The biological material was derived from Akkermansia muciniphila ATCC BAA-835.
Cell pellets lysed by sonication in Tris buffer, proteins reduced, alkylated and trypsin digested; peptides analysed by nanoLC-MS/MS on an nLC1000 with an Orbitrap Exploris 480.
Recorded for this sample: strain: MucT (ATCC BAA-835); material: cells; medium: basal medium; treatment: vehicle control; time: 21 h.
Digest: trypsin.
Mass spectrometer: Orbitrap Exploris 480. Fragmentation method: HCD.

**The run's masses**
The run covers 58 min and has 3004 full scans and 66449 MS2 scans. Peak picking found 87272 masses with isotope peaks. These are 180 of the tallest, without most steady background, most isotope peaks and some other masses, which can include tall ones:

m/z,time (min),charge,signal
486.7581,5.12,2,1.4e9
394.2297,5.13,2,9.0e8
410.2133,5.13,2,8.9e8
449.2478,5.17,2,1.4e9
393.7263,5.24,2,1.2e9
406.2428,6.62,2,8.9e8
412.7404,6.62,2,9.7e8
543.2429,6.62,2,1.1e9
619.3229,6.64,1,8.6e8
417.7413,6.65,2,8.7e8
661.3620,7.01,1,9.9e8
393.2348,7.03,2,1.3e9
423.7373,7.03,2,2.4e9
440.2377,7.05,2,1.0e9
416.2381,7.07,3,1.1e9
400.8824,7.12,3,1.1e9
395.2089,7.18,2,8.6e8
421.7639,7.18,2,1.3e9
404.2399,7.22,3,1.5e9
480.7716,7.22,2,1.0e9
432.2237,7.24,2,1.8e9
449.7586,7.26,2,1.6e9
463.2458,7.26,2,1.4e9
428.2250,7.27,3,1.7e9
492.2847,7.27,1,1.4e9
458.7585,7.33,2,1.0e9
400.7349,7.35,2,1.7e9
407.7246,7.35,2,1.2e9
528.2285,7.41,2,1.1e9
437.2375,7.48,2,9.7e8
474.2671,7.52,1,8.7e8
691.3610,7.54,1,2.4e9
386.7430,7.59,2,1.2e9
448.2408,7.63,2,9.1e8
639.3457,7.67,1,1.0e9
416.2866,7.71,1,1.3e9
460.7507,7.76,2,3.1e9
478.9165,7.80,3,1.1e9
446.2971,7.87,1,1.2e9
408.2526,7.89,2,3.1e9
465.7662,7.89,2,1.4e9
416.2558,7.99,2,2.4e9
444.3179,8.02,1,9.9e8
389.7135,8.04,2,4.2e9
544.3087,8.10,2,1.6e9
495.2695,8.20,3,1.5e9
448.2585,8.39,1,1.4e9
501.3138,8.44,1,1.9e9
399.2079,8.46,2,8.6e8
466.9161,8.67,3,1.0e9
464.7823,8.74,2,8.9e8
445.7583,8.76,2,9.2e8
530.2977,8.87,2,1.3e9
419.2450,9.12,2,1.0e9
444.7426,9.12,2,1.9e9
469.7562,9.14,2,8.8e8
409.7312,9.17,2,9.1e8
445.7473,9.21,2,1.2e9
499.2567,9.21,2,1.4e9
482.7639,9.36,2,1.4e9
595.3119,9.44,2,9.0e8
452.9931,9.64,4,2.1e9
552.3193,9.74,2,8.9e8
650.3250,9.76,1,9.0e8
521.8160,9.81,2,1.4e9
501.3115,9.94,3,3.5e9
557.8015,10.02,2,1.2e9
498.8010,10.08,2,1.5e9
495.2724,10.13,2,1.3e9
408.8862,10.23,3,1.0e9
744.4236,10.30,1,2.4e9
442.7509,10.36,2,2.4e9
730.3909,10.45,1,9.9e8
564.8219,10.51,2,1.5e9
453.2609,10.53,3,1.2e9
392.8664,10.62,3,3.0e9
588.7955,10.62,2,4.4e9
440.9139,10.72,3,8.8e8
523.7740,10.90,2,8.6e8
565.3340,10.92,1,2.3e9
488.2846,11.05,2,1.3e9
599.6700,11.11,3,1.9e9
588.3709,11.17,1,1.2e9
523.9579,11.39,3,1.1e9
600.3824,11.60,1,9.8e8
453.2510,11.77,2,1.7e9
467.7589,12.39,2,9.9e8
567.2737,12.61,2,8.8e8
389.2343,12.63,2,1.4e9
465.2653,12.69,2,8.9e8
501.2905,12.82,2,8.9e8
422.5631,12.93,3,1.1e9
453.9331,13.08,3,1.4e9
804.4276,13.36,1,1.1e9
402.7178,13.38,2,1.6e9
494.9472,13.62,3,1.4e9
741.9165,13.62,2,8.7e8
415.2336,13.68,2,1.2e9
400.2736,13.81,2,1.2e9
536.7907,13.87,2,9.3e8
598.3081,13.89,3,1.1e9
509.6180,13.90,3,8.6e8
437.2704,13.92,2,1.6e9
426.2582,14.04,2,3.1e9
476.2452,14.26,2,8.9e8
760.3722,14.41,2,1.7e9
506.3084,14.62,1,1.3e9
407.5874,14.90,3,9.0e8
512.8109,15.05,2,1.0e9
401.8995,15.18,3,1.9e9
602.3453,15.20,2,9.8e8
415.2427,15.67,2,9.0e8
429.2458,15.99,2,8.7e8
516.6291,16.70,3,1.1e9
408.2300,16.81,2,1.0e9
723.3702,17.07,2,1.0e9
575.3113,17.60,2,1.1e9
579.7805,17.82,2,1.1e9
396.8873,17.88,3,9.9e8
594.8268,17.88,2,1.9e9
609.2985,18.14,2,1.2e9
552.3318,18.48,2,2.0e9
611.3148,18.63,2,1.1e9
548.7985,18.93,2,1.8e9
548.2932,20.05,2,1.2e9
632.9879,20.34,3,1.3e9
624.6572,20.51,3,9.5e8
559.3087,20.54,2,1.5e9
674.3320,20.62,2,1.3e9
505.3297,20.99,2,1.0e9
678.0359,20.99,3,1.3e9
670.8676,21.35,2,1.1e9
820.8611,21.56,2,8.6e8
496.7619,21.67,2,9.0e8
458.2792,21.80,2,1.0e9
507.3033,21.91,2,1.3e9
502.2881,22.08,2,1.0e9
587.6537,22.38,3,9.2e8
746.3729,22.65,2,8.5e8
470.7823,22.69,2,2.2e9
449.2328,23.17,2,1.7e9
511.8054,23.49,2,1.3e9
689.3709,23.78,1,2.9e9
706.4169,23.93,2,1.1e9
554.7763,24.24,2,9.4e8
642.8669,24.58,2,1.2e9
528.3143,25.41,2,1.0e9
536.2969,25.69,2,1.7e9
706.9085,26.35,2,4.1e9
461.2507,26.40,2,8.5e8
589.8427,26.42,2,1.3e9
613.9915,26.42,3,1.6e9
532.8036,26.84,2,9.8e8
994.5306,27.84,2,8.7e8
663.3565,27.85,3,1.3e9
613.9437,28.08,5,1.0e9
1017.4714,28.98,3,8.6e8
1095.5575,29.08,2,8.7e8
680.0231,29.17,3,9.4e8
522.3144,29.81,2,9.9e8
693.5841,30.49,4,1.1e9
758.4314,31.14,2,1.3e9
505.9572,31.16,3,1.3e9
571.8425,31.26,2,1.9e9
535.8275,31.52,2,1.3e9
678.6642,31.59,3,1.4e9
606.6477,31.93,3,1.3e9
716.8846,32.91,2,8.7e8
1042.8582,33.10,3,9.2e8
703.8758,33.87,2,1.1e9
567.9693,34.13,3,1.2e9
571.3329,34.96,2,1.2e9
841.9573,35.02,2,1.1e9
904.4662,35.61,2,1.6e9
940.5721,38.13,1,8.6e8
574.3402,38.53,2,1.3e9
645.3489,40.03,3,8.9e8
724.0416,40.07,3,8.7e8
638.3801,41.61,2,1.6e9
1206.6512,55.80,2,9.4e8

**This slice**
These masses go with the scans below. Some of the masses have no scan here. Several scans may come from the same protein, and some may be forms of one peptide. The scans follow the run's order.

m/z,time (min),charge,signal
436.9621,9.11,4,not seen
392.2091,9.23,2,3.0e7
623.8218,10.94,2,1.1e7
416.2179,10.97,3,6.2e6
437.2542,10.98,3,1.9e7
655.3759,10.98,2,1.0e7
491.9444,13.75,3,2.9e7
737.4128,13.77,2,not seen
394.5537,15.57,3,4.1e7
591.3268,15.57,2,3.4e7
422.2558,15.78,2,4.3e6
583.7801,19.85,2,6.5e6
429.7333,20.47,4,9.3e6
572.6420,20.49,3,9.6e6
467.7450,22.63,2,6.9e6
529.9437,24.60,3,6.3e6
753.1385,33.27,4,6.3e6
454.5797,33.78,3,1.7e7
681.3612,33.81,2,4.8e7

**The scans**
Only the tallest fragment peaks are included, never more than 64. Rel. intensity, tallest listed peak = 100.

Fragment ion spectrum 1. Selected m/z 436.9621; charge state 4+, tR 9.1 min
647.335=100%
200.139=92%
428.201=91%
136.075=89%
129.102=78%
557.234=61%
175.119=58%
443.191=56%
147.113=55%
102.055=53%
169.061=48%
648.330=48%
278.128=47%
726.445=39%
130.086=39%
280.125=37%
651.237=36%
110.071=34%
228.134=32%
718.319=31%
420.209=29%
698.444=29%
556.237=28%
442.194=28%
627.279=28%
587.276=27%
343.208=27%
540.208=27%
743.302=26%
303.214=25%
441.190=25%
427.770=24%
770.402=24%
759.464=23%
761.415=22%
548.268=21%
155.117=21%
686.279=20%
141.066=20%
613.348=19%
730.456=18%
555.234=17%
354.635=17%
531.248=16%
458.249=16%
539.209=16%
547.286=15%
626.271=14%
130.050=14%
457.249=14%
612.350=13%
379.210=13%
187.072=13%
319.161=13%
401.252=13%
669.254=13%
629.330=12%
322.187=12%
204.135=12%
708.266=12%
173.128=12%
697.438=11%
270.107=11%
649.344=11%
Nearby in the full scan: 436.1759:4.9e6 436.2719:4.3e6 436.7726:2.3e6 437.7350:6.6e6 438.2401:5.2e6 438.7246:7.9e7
Peak labels: 102.055 Imm-E, 110.071 Imm-H, 136.075 Imm-Y, 175.119 y1, 303.214 y2, 547.286 y4, 648.330 y5, 761.415 y6
Proposed peptides:
* YGSHHSDSIITEDKR 0.90
Source protein: Gamma-glutamyl phosphate reductase (proA, B2UNZ6)

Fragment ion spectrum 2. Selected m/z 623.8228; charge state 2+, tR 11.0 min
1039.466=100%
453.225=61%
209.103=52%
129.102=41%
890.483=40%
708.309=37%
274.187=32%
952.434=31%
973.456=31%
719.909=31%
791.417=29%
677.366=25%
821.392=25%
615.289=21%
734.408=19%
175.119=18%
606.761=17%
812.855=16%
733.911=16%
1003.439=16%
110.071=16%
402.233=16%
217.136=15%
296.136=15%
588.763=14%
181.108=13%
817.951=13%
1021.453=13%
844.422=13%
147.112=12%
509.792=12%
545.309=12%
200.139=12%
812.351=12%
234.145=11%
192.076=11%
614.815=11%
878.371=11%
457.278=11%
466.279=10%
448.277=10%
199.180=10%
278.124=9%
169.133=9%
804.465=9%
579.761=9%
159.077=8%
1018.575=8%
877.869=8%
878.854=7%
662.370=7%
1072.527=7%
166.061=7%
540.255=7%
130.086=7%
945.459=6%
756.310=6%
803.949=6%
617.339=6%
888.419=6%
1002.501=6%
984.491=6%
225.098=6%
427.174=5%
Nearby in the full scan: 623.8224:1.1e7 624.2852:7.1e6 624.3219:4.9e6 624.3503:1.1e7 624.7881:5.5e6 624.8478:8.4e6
Peak labels: 175.119 y1, 199.180 a2, 274.187 y2, 453.225 y8^2, 614.815 precursor-H2O^2, 844.422 b8, 888.419 y8-NH3, 945.459 a9, 973.456 b9, 1003.439 y9-NH3, 1072.527 b10
Proposed peptides:
* LLDSGSRDEVR 0.90
Source protein: Gamma-glutamyl phosphate reductase (proA, B2UNZ6)
Another precursor seems to contribute: SAAKVEVDTTVK (2+, m/z 624.35): 147.112 y1, 159.077 b2, 448.277 y4, 457.278 b5, 662.370 y6, 791.417 y7, 890.483 y8, 1018.575 y9

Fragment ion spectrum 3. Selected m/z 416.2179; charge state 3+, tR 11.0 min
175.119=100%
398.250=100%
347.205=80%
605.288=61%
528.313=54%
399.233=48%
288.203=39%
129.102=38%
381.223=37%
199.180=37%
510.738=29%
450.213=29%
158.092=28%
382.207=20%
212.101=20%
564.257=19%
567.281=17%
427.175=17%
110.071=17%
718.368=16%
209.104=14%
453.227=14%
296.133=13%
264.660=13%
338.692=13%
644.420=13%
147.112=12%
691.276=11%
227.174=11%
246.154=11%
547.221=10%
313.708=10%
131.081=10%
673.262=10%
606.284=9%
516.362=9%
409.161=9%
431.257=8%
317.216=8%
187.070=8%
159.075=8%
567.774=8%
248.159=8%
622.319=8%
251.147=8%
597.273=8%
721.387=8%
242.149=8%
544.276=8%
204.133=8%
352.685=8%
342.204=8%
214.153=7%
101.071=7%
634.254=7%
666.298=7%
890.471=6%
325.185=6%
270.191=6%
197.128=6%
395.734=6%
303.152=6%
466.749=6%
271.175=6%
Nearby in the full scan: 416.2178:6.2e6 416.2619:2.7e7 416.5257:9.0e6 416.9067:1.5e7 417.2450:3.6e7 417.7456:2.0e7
Peak labels: 158.092 y1-NH3, 175.119 y1, 199.180 a2, 227.174 b2, 342.204 b3, 453.227 y8^2, 510.738 y9^2, 567.281 y10^2
Proposed peptides:
* LLDSGSRDEVR 0.90
Source protein: Gamma-glutamyl phosphate reductase (proA, B2UNZ6)

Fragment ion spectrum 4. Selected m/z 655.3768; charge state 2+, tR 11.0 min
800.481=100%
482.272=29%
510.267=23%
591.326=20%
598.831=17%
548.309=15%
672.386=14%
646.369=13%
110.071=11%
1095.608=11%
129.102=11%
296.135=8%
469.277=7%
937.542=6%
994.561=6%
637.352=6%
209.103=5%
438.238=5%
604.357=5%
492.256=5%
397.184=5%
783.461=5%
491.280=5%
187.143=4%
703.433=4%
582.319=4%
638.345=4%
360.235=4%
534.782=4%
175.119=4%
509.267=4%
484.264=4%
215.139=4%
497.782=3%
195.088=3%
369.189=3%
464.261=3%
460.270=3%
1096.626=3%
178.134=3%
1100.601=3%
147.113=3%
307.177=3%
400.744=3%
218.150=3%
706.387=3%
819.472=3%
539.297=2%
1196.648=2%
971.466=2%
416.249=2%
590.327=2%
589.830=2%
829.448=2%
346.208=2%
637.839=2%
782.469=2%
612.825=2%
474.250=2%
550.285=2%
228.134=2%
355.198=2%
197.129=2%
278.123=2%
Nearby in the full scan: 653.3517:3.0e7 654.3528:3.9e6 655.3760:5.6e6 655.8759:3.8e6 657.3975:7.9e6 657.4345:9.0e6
Peak labels: 110.071 Imm-H, 129.102 y1-H2O, 147.113 y1, 187.143 a2, 195.088 GH internal, 197.129 b2-H2O, 215.139 b2, 278.123 TGH-H2O internal, 296.135 TGH internal, 355.198 b4-H2O, 360.235 y3, 397.184 TTGH internal, 400.744 y7^2, 469.277 y8^2, 474.250 y4-NH3, 482.272 a5, 491.280 y4, 492.256 b5-H2O, 497.782 y9^2, 510.267 b5, 539.297 y10-H2O^2, 548.309 y10^2, 582.319 b11^2, 589.830 y11-H2O^2, 590.327 y11-H2O^2 M+1, 598.831 y11^2, 604.357 y5, 646.369 precursor-H2O^2, 703.433 y6, 706.387 b7, 783.461 y7-NH3, 800.481 y7, 819.472 b8, 937.542 y8, 994.561 y9, 1095.608 y10, 1196.648 y11
Proposed peptides:
* ITTGHPVLMGRK 0.99
Source protein: Dihydrofolate reductase (Amuc_2031, B2UP70)

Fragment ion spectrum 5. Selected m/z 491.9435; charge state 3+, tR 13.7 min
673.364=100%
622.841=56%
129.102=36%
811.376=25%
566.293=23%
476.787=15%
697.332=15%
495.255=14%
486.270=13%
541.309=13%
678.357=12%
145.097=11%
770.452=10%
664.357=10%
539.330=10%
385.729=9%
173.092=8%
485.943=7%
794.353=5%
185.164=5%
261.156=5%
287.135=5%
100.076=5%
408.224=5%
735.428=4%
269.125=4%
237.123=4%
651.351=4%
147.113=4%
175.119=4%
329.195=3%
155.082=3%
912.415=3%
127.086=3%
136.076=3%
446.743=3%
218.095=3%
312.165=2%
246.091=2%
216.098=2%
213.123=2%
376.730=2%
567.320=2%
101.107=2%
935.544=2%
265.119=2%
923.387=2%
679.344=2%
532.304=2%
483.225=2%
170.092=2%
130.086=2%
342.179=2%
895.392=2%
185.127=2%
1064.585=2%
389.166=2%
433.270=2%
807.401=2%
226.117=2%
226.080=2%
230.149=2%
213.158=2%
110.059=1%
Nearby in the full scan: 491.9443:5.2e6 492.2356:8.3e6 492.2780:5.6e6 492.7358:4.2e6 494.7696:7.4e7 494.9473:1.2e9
Peak labels: 101.107 a1, 127.086 PG-CO internal, 136.076 Imm-Y, 155.082 PG internal, 175.119 y1, 213.123 b2-NH3, 230.149 b2, 237.123 TY-CO internal, 265.119 TY internal, 312.165 y3-NH3, 329.195 y3, 376.730 y7^2, 433.270 y8^2, 476.787 y9^2, 485.943 precursor-H2O^3, 486.270 precursor-NH3^3, 532.304 y10-H2O^2, 539.330 y5, 541.309 y10^2, 622.841 y11^2, 664.357 y12-H2O^2, 673.364 y12^2, 735.428 y7-NH3, 935.544 y9-NH3, 1064.585 y10-NH3
Proposed peptides:
* KTYESIGRPLPGR 0.99
Source protein: Dihydrofolate reductase (Amuc_2031, B2UP70)
Another precursor seems to contribute: ATNMASFNK (2+, m/z 492.24): 147.113 y1, 173.092 b2, 261.156 y2, 287.135 b3, 408.224 y3, 495.255 y4, 566.293 y5, 697.332 y6, 811.376 y7

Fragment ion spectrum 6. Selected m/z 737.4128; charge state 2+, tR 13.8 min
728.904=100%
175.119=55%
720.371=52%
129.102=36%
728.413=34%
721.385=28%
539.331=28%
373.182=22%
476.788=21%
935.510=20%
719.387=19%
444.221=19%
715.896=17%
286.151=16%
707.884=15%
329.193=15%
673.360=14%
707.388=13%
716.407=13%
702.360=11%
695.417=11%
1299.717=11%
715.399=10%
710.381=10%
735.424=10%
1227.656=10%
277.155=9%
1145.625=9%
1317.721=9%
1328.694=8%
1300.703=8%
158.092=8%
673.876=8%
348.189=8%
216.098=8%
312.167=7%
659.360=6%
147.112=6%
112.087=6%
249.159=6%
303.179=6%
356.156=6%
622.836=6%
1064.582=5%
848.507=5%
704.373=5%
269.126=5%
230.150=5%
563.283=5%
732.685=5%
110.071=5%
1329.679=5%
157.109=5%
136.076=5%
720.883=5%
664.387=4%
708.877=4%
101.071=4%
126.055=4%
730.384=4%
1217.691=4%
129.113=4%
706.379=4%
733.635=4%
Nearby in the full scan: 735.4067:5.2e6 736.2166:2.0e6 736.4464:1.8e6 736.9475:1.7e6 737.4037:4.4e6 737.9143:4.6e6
The same neutral mass as scan 5, at another charge and at about the same time. Recurring here: that scan's b2, y1, y3, y5, y9^2, y11^2 and y12^2.
Peak labels: 112.087 Imm-R-NH3, 129.113 Imm-R, 136.076 Imm-Y, 157.109 y1-H2O, 158.092 y1-NH3, 175.119 y1, 230.150 b2, 312.167 y3-NH3, 329.193 y3, 476.788 y9^2, 539.331 y5, 622.836 y11^2, 673.360 y12^2, 704.373 b6-H2O, 728.413 precursor-H2O^2, 728.904 precursor-NH3^2, 735.424 y7-NH3, 848.507 y8-NH3, 935.510 b8, 1064.582 y10-NH3, 1145.625 b10, 1227.656 y11-NH3, 1299.717 b12, 1328.694 y12-NH3
Proposed peptides:
* KTYESIGRPLPGR 0.99
Source protein: Dihydrofolate reductase (Amuc_2031, B2UP70)

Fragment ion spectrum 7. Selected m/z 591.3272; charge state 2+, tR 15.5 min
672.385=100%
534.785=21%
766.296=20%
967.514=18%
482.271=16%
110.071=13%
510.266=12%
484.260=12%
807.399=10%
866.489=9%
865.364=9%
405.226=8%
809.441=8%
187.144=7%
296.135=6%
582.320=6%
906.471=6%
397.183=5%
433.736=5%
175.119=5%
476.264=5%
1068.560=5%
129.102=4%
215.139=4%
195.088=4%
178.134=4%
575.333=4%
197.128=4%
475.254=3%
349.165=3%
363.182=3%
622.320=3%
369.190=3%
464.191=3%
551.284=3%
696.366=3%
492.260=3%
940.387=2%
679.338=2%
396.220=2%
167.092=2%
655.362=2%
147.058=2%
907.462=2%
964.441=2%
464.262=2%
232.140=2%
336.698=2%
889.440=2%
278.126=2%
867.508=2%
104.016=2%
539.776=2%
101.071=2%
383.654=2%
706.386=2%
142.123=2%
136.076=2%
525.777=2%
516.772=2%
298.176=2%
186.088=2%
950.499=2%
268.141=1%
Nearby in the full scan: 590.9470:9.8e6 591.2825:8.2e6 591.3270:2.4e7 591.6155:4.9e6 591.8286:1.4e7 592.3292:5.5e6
Relative to scan 4, this peptide measures about 128.10 Da lighter. Recurring here: that scan's b2, b5 and b7. Moved by the same mass: that scan's y3 to 232.140 (y2 here), y4 to 363.182 (y3 here), y5 to 476.264 (y4 here), y6 to 575.333 (y5 here), y7 to 672.385 (y6 here).
Peak labels: 110.071 Imm-H, 167.092 GH-CO internal, 175.119 y1, 187.144 a2, 195.088 GH internal, 197.128 b2-H2O, 215.139 b2, 232.140 y2, 278.126 TGH-H2O internal, 296.135 TGH internal, 298.176 b3-H2O, 336.698 y6^2, 363.182 y3, 397.183 TTGH internal, 405.226 y7^2, 433.736 y8^2, 475.254 y9-H2O^2, 476.264 y4, 482.271 a5, 484.260 y9^2, 492.260 b5-H2O, 510.266 b5, 525.777 y10-H2O^2, 534.785 y10^2, 575.333 y5, 582.320 precursor-H2O^2, 655.362 y6-NH3, 672.385 y6, 706.386 b7, 809.441 y7, 967.514 y9, 1068.560 y10
Proposed peptides:
* ITTGHPVLMGR 0.99
Source protein: Dihydrofolate reductase (Amuc_2031, B2UP70)

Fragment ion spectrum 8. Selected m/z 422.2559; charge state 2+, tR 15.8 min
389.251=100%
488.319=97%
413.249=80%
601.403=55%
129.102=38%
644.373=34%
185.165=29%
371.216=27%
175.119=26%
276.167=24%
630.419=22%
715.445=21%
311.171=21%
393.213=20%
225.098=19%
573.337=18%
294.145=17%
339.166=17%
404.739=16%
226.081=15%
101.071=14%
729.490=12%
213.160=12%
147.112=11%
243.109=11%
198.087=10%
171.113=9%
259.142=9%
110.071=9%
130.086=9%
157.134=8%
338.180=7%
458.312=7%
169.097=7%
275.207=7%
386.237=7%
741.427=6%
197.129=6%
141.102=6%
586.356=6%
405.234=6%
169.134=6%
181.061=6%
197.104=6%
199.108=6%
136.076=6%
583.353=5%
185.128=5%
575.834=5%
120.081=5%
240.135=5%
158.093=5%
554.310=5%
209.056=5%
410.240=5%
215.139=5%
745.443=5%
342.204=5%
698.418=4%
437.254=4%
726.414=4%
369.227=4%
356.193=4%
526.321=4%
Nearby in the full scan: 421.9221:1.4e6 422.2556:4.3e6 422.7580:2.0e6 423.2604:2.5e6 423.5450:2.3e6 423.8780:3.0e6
Peak labels: 101.071 a1, 158.093 y1-NH3, 175.119 y1, 185.165 IV-CO internal, 197.129 LT-H2O internal, 213.160 IV internal, 215.139 LT internal, 225.098 b2-H2O, 226.081 b2-NH3, 243.109 b2, 259.142 y2-NH3, 276.167 y2, 338.180 b3-H2O, 339.166 b3-NH3, 356.193 b3, 389.251 y3, 413.249 precursor-H2O^2, 437.254 b4-H2O, 488.319 y4, 601.403 y5, 698.418 y6-NH3, 715.445 y6
Proposed peptides:
* QNIVLTR 0.99
Source protein: Dihydrofolate reductase (Amuc_2031, B2UP70)
Another precursor seems to contribute: TPADVLAR (2+, m/z 421.74): 199.108 b2, 458.312 y4, 573.337 y5, 644.373 y6, 741.427 y7

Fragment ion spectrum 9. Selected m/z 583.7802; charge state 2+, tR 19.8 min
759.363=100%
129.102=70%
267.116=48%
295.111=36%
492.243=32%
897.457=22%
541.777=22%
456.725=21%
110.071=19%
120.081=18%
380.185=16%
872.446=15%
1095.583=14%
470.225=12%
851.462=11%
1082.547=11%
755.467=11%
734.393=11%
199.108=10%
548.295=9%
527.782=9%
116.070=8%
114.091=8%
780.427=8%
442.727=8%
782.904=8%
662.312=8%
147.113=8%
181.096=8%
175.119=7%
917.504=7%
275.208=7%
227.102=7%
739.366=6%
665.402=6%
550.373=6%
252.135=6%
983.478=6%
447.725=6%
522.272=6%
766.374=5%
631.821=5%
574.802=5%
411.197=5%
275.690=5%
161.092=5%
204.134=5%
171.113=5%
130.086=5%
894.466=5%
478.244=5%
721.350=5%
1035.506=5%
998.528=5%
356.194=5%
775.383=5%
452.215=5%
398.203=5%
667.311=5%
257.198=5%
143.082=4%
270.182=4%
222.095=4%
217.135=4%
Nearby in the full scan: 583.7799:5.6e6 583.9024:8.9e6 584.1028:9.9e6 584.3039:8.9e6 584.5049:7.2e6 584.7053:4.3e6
Peak labels: 175.119 y1, 267.116 a2, 295.111 b2, 380.185 y6^2, 662.312 y5, 759.363 y6, 872.446 y7, 1035.506 y8
Proposed peptides:
* MYIPTQEER 0.99
Source protein: Uncharacterized protein (Amuc_1554, B2ULI8)

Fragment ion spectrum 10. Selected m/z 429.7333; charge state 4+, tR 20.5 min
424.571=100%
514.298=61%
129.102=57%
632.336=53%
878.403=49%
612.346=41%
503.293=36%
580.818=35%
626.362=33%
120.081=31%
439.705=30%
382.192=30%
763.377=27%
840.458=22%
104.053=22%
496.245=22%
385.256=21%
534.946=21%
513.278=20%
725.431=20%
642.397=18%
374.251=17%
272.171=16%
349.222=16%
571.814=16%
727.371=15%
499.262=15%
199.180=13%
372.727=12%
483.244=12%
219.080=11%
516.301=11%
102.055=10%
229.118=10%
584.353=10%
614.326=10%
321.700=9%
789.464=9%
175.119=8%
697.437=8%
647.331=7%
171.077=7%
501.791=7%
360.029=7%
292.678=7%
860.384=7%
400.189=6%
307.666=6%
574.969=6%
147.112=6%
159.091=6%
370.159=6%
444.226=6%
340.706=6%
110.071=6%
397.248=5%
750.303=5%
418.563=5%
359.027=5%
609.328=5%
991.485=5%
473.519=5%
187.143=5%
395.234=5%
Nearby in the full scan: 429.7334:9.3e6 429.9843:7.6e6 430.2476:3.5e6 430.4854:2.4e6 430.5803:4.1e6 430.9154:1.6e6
Peak labels: 102.055 Imm-E, 104.053 Imm-M, 129.102 y1-H2O, 147.112 y1, 199.180 a2, 307.666 y5-H2O^2, 374.251 y3, 382.192 y6^2, 439.705 y7^2, 496.245 y8^2, 499.262 RENV internal, 503.293 y4, 513.278 IREN internal, 534.946 y13^3, 614.326 y5-H2O, 626.362 b5, 632.336 y5, 697.437 a6, 725.431 b6, 763.377 y6, 860.384 y7-H2O, 878.403 y7, 991.485 y8
Proposed peptides:
* IIRENVLDMEEARK 0.99
Source protein: Gamma-glutamyl phosphate reductase (proA, B2UNZ6)
Another precursor seems to contribute: KEELFKELPR (3+, m/z 430.25): 175.119 y1, 272.171 y2, 385.256 y3, 514.298 y4, 642.397 y5, 789.464 y6

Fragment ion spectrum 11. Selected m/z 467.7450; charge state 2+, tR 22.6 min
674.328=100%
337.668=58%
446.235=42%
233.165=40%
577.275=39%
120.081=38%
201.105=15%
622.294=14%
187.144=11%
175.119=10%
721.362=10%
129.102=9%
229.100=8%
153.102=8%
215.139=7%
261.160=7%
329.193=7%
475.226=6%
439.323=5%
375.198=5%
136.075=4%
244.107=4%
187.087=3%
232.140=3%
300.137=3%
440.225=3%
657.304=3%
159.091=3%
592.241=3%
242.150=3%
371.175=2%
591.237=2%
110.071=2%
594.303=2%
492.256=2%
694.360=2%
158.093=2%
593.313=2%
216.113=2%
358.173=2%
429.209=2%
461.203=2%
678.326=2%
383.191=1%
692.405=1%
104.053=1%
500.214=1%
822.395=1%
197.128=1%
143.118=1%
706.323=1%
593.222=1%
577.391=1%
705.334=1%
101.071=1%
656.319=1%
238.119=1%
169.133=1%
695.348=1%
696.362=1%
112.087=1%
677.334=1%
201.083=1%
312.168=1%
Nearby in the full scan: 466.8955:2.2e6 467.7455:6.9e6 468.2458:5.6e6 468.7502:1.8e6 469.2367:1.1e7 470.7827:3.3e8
Peak labels: 104.053 Imm-M, 112.087 Imm-R-NH3, 120.081 Imm-F, 158.093 y1-NH3, 175.119 y1, 201.105 PM-CO internal, 229.100 PM internal, 233.165 a2, 261.160 b2, 300.137 PMA internal, 337.668 y6^2, 358.173 y3-NH3, 371.175 PMAA internal, 375.198 y3, 429.209 y4-NH3, 446.235 y4, 500.214 PMAAE internal, 577.275 y5, 656.319 y6-H2O, 657.304 y6-NH3, 674.328 y6
Proposed peptides:
* FLPMAAER 0.99
Source protein: Gamma-glutamyl phosphate reductase (proA, B2UNZ6)

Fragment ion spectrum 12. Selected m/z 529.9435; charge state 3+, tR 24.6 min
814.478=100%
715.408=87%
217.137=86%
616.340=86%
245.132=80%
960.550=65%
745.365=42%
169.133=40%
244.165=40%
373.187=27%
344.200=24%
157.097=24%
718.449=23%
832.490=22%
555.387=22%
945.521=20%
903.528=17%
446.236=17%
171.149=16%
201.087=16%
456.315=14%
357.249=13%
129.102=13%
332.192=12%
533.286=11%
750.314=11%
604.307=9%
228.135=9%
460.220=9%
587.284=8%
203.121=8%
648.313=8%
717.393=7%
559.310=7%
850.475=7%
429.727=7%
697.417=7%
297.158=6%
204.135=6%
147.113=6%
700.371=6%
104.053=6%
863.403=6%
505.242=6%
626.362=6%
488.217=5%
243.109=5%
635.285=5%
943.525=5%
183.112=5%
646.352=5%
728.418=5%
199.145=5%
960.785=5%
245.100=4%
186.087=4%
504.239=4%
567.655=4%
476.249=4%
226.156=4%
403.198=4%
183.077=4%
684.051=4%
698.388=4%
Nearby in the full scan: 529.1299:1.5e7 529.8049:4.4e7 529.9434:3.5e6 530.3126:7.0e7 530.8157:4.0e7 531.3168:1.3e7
Against scan 10, the neutral mass is about 128.10 Da lighter. Shared peaks include that scan's b5. Shifted by that mass: scan 10's y5 to 504.239 (y4 here), y6 to 635.285 (y5 here), y7 to 750.314 (y6 here), y8 to 863.403 (y7 here).
Peak labels: 104.053 Imm-M, 504.239 y4, 626.362 b5, 635.285 y5, 750.314 y6, 863.403 y7
Proposed peptides:
* IIRENVLDMEEAR 0.70
Source protein: Gamma-glutamyl phosphate reductase (proA, B2UNZ6), if the peptide is right
Another precursor seems to contribute: VGANYVVLPK (2+, m/z 530.31): 147.113 y1, 157.097 b2, 228.135 b3, 244.165 y2, 357.249 y3, 505.242 b5, 555.387 y5, 718.449 y6, 960.550 y9

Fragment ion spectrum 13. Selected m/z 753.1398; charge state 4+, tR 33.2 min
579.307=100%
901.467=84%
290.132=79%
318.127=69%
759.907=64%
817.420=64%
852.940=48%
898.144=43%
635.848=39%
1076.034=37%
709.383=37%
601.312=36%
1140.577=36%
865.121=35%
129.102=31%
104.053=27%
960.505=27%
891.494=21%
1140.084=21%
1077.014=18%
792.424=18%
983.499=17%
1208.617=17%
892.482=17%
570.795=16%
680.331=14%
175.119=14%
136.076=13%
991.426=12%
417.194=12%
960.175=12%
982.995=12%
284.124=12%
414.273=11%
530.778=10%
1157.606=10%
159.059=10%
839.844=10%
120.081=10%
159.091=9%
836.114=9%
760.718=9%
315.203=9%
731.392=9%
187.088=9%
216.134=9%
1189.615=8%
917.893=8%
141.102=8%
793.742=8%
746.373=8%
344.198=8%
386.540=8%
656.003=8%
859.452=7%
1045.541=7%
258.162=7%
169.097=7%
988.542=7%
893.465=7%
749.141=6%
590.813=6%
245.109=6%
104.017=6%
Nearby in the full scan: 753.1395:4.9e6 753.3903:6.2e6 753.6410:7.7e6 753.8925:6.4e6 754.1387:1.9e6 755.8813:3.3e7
Peak labels: 104.053 Imm-M, 120.081 Imm-F, 136.076 Imm-Y, 141.102 PA-CO internal, 159.091 Imm-W, 169.097 PA internal, 175.119 y1, 216.134 SK internal, 284.124 PAD internal, 290.132 a2, 315.203 VSK internal, 318.127 b2, 344.198 y5^2, 386.540 y9^3, 414.273 VSKV internal, 417.194 b3, 530.778 y8^2, 570.795 y9-NH3^2, 579.307 y9^2, 601.312 y15^3, 635.848 y10^2, 709.383 y11^2, 731.392 b6, 746.373 b13^2, 759.907 y12^2, 817.420 y13^2, 836.114 y21^3, 852.940 y14^2, 865.121 y22^3, 898.144 y23^3, 901.467 y15^2, 960.175 y24^3, 960.505 y24^3 M+1, 982.995 y16^2, 983.499 y16^2 M+1, 1045.541 b9, 1076.034 y18^2, 1140.084 y19^2, 1140.577 y9-NH3, 1157.606 y9, 1189.615 y20^2, 1208.617 b10
Proposed peptides:
* MWVSKVKGEYPADTFLPPFENRLER 0.99
Source protein: Dihydrofolate reductase (Amuc_2031, B2UP70)

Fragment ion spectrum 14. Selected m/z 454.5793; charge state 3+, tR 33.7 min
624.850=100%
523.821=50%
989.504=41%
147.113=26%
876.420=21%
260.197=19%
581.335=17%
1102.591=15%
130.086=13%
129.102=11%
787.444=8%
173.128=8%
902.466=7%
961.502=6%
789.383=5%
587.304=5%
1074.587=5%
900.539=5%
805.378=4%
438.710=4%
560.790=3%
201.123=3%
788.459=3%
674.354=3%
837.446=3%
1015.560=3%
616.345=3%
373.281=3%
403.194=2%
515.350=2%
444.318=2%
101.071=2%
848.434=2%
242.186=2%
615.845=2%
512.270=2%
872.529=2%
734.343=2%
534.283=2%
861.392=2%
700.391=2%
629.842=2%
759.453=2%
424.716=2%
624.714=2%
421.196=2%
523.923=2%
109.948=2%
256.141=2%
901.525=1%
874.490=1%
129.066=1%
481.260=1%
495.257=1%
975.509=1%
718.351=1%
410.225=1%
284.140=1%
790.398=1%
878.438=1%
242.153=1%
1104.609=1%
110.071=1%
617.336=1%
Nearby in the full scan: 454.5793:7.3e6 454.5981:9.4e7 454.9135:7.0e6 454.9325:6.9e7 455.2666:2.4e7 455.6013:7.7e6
Peak labels: 101.071 a2, 110.071 Imm-H, 129.066 b2, 129.102 y1-H2O, 130.086 y1-NH3, 147.113 y1, 242.153 b3, 242.186 y2-H2O, 260.197 y2, 410.225 y7-H2O^2, 512.270 y8^2, 560.790 y9^2, 587.304 y5, 617.336 y10^2, 700.391 y6, 837.446 y7
Proposed peptides:
* GALPWHLPDDLK 0.99
Source protein: Dihydrofolate reductase (Amuc_2031, B2UP70)
Another precursor seems to contribute: ISDFREVAALIK (3+, m/z 454.60): 201.123 b2, 373.281 y3, 444.318 y4, 989.504 b9, 1102.591 b10

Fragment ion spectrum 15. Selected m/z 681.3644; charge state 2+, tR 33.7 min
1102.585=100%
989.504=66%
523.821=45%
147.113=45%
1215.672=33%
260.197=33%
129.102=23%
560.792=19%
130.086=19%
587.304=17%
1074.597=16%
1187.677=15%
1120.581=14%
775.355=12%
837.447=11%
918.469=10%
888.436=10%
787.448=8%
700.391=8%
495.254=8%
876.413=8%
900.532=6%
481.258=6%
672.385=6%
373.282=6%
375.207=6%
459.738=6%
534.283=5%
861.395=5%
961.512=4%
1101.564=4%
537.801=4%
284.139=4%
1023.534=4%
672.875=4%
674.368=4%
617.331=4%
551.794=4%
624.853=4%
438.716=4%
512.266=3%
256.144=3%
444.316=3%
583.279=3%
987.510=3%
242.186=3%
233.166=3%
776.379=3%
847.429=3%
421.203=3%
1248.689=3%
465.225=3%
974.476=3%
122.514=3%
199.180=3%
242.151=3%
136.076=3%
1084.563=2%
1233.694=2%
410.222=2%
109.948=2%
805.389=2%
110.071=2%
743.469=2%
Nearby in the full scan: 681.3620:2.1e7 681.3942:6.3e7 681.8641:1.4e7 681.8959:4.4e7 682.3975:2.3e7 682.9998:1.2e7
Same neutral mass as scan 14, at another charge and at about the same time. The peaks in common include that scan's y1, y2, y5, y6, y7, y8^2, y9^2 and y10^2.
Peak labels: 110.071 Imm-H, 129.102 y1-H2O, 130.086 y1-NH3, 147.113 y1, 242.151 b3, 242.186 y2-H2O, 256.144 PW-CO internal, 260.197 y2, 284.139 PW internal, 410.222 y7-H2O^2, 512.266 y8^2, 534.283 LPWH internal, 551.794 y9-H2O^2, 560.792 y9^2, 587.304 y5, 617.331 y10^2, 700.391 y6, 837.447 y7, 987.510 b9, 1023.534 y8, 1102.585 y9-H2O, 1120.581 y9, 1215.672 y10-H2O
Proposed peptides:
* GALPWHLPDDLK 0.99
Source protein: Dihydrofolate reductase (Amuc_2031, B2UP70)
Another precursor seems to contribute: ISDFREVAALIK (2+, m/z 681.39): 373.282 y3, 444.316 y4, 743.469 y7, 847.429 b7, 918.469 b8, 989.504 b9, 1248.689 y11

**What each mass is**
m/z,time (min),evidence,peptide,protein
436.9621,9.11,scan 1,YGSHHSDSIITEDKR,proA
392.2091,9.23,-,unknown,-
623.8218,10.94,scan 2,LLDSGSRDEVR,proA
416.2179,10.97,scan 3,LLDSGSRDEVR,proA
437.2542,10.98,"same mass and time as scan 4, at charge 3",ITTGHPVLMGRK,Dihydrofolate reductase (B2UP70)
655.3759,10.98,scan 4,ITTGHPVLMGRK,Dihydrofolate reductase (B2UP70)
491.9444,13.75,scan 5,KTYESIGRPLPGR,Dihydrofolate reductase (B2UP70)
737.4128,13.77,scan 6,KTYESIGRPLPGR,Dihydrofolate reductase (B2UP70)
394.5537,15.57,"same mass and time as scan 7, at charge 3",ITTGHPVLMGR,Dihydrofolate reductase (B2UP70)
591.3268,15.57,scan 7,ITTGHPVLMGR,Dihydrofolate reductase (B2UP70)
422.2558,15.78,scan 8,QNIVLTR,Dihydrofolate reductase (B2UP70)
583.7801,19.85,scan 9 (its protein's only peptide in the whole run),MYIPTQEER,Uncharacterized protein (B2ULI8) (rests on one peptide)
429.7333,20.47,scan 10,IIRENVLDMEEARK,proA
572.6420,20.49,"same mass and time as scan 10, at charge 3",IIRENVLDMEEARK,proA
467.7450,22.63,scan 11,FLPMAAER,proA
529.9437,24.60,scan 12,IIRENVLDMEEAR (uncertain),"proA, if the peptide is right"
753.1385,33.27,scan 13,MWVSKVKGEYPADTFLPPFENRLER,Dihydrofolate reductase (B2UP70)
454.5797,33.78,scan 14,GALPWHLPDDLK,Dihydrofolate reductase (B2UP70)
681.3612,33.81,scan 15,GALPWHLPDDLK,Dihydrofolate reductase (B2UP70)

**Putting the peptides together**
- Scans 1, 2, 3, 10 and 11: 4 peptides of Gamma-glutamyl phosphate reductase (proA, B2UNZ6). These scans cover residues 47-60, 180-190, 274-281 and 338-352 of its 429 residues. Scan 12 may belong here too.
- Scans 4, 5, 6, 7, 8, 13, 14 and 15: 6 peptides of Dihydrofolate reductase (Amuc_2031, B2UP70). These scans cover residues 23-34, 39-69 and 116-140 of its 159 residues.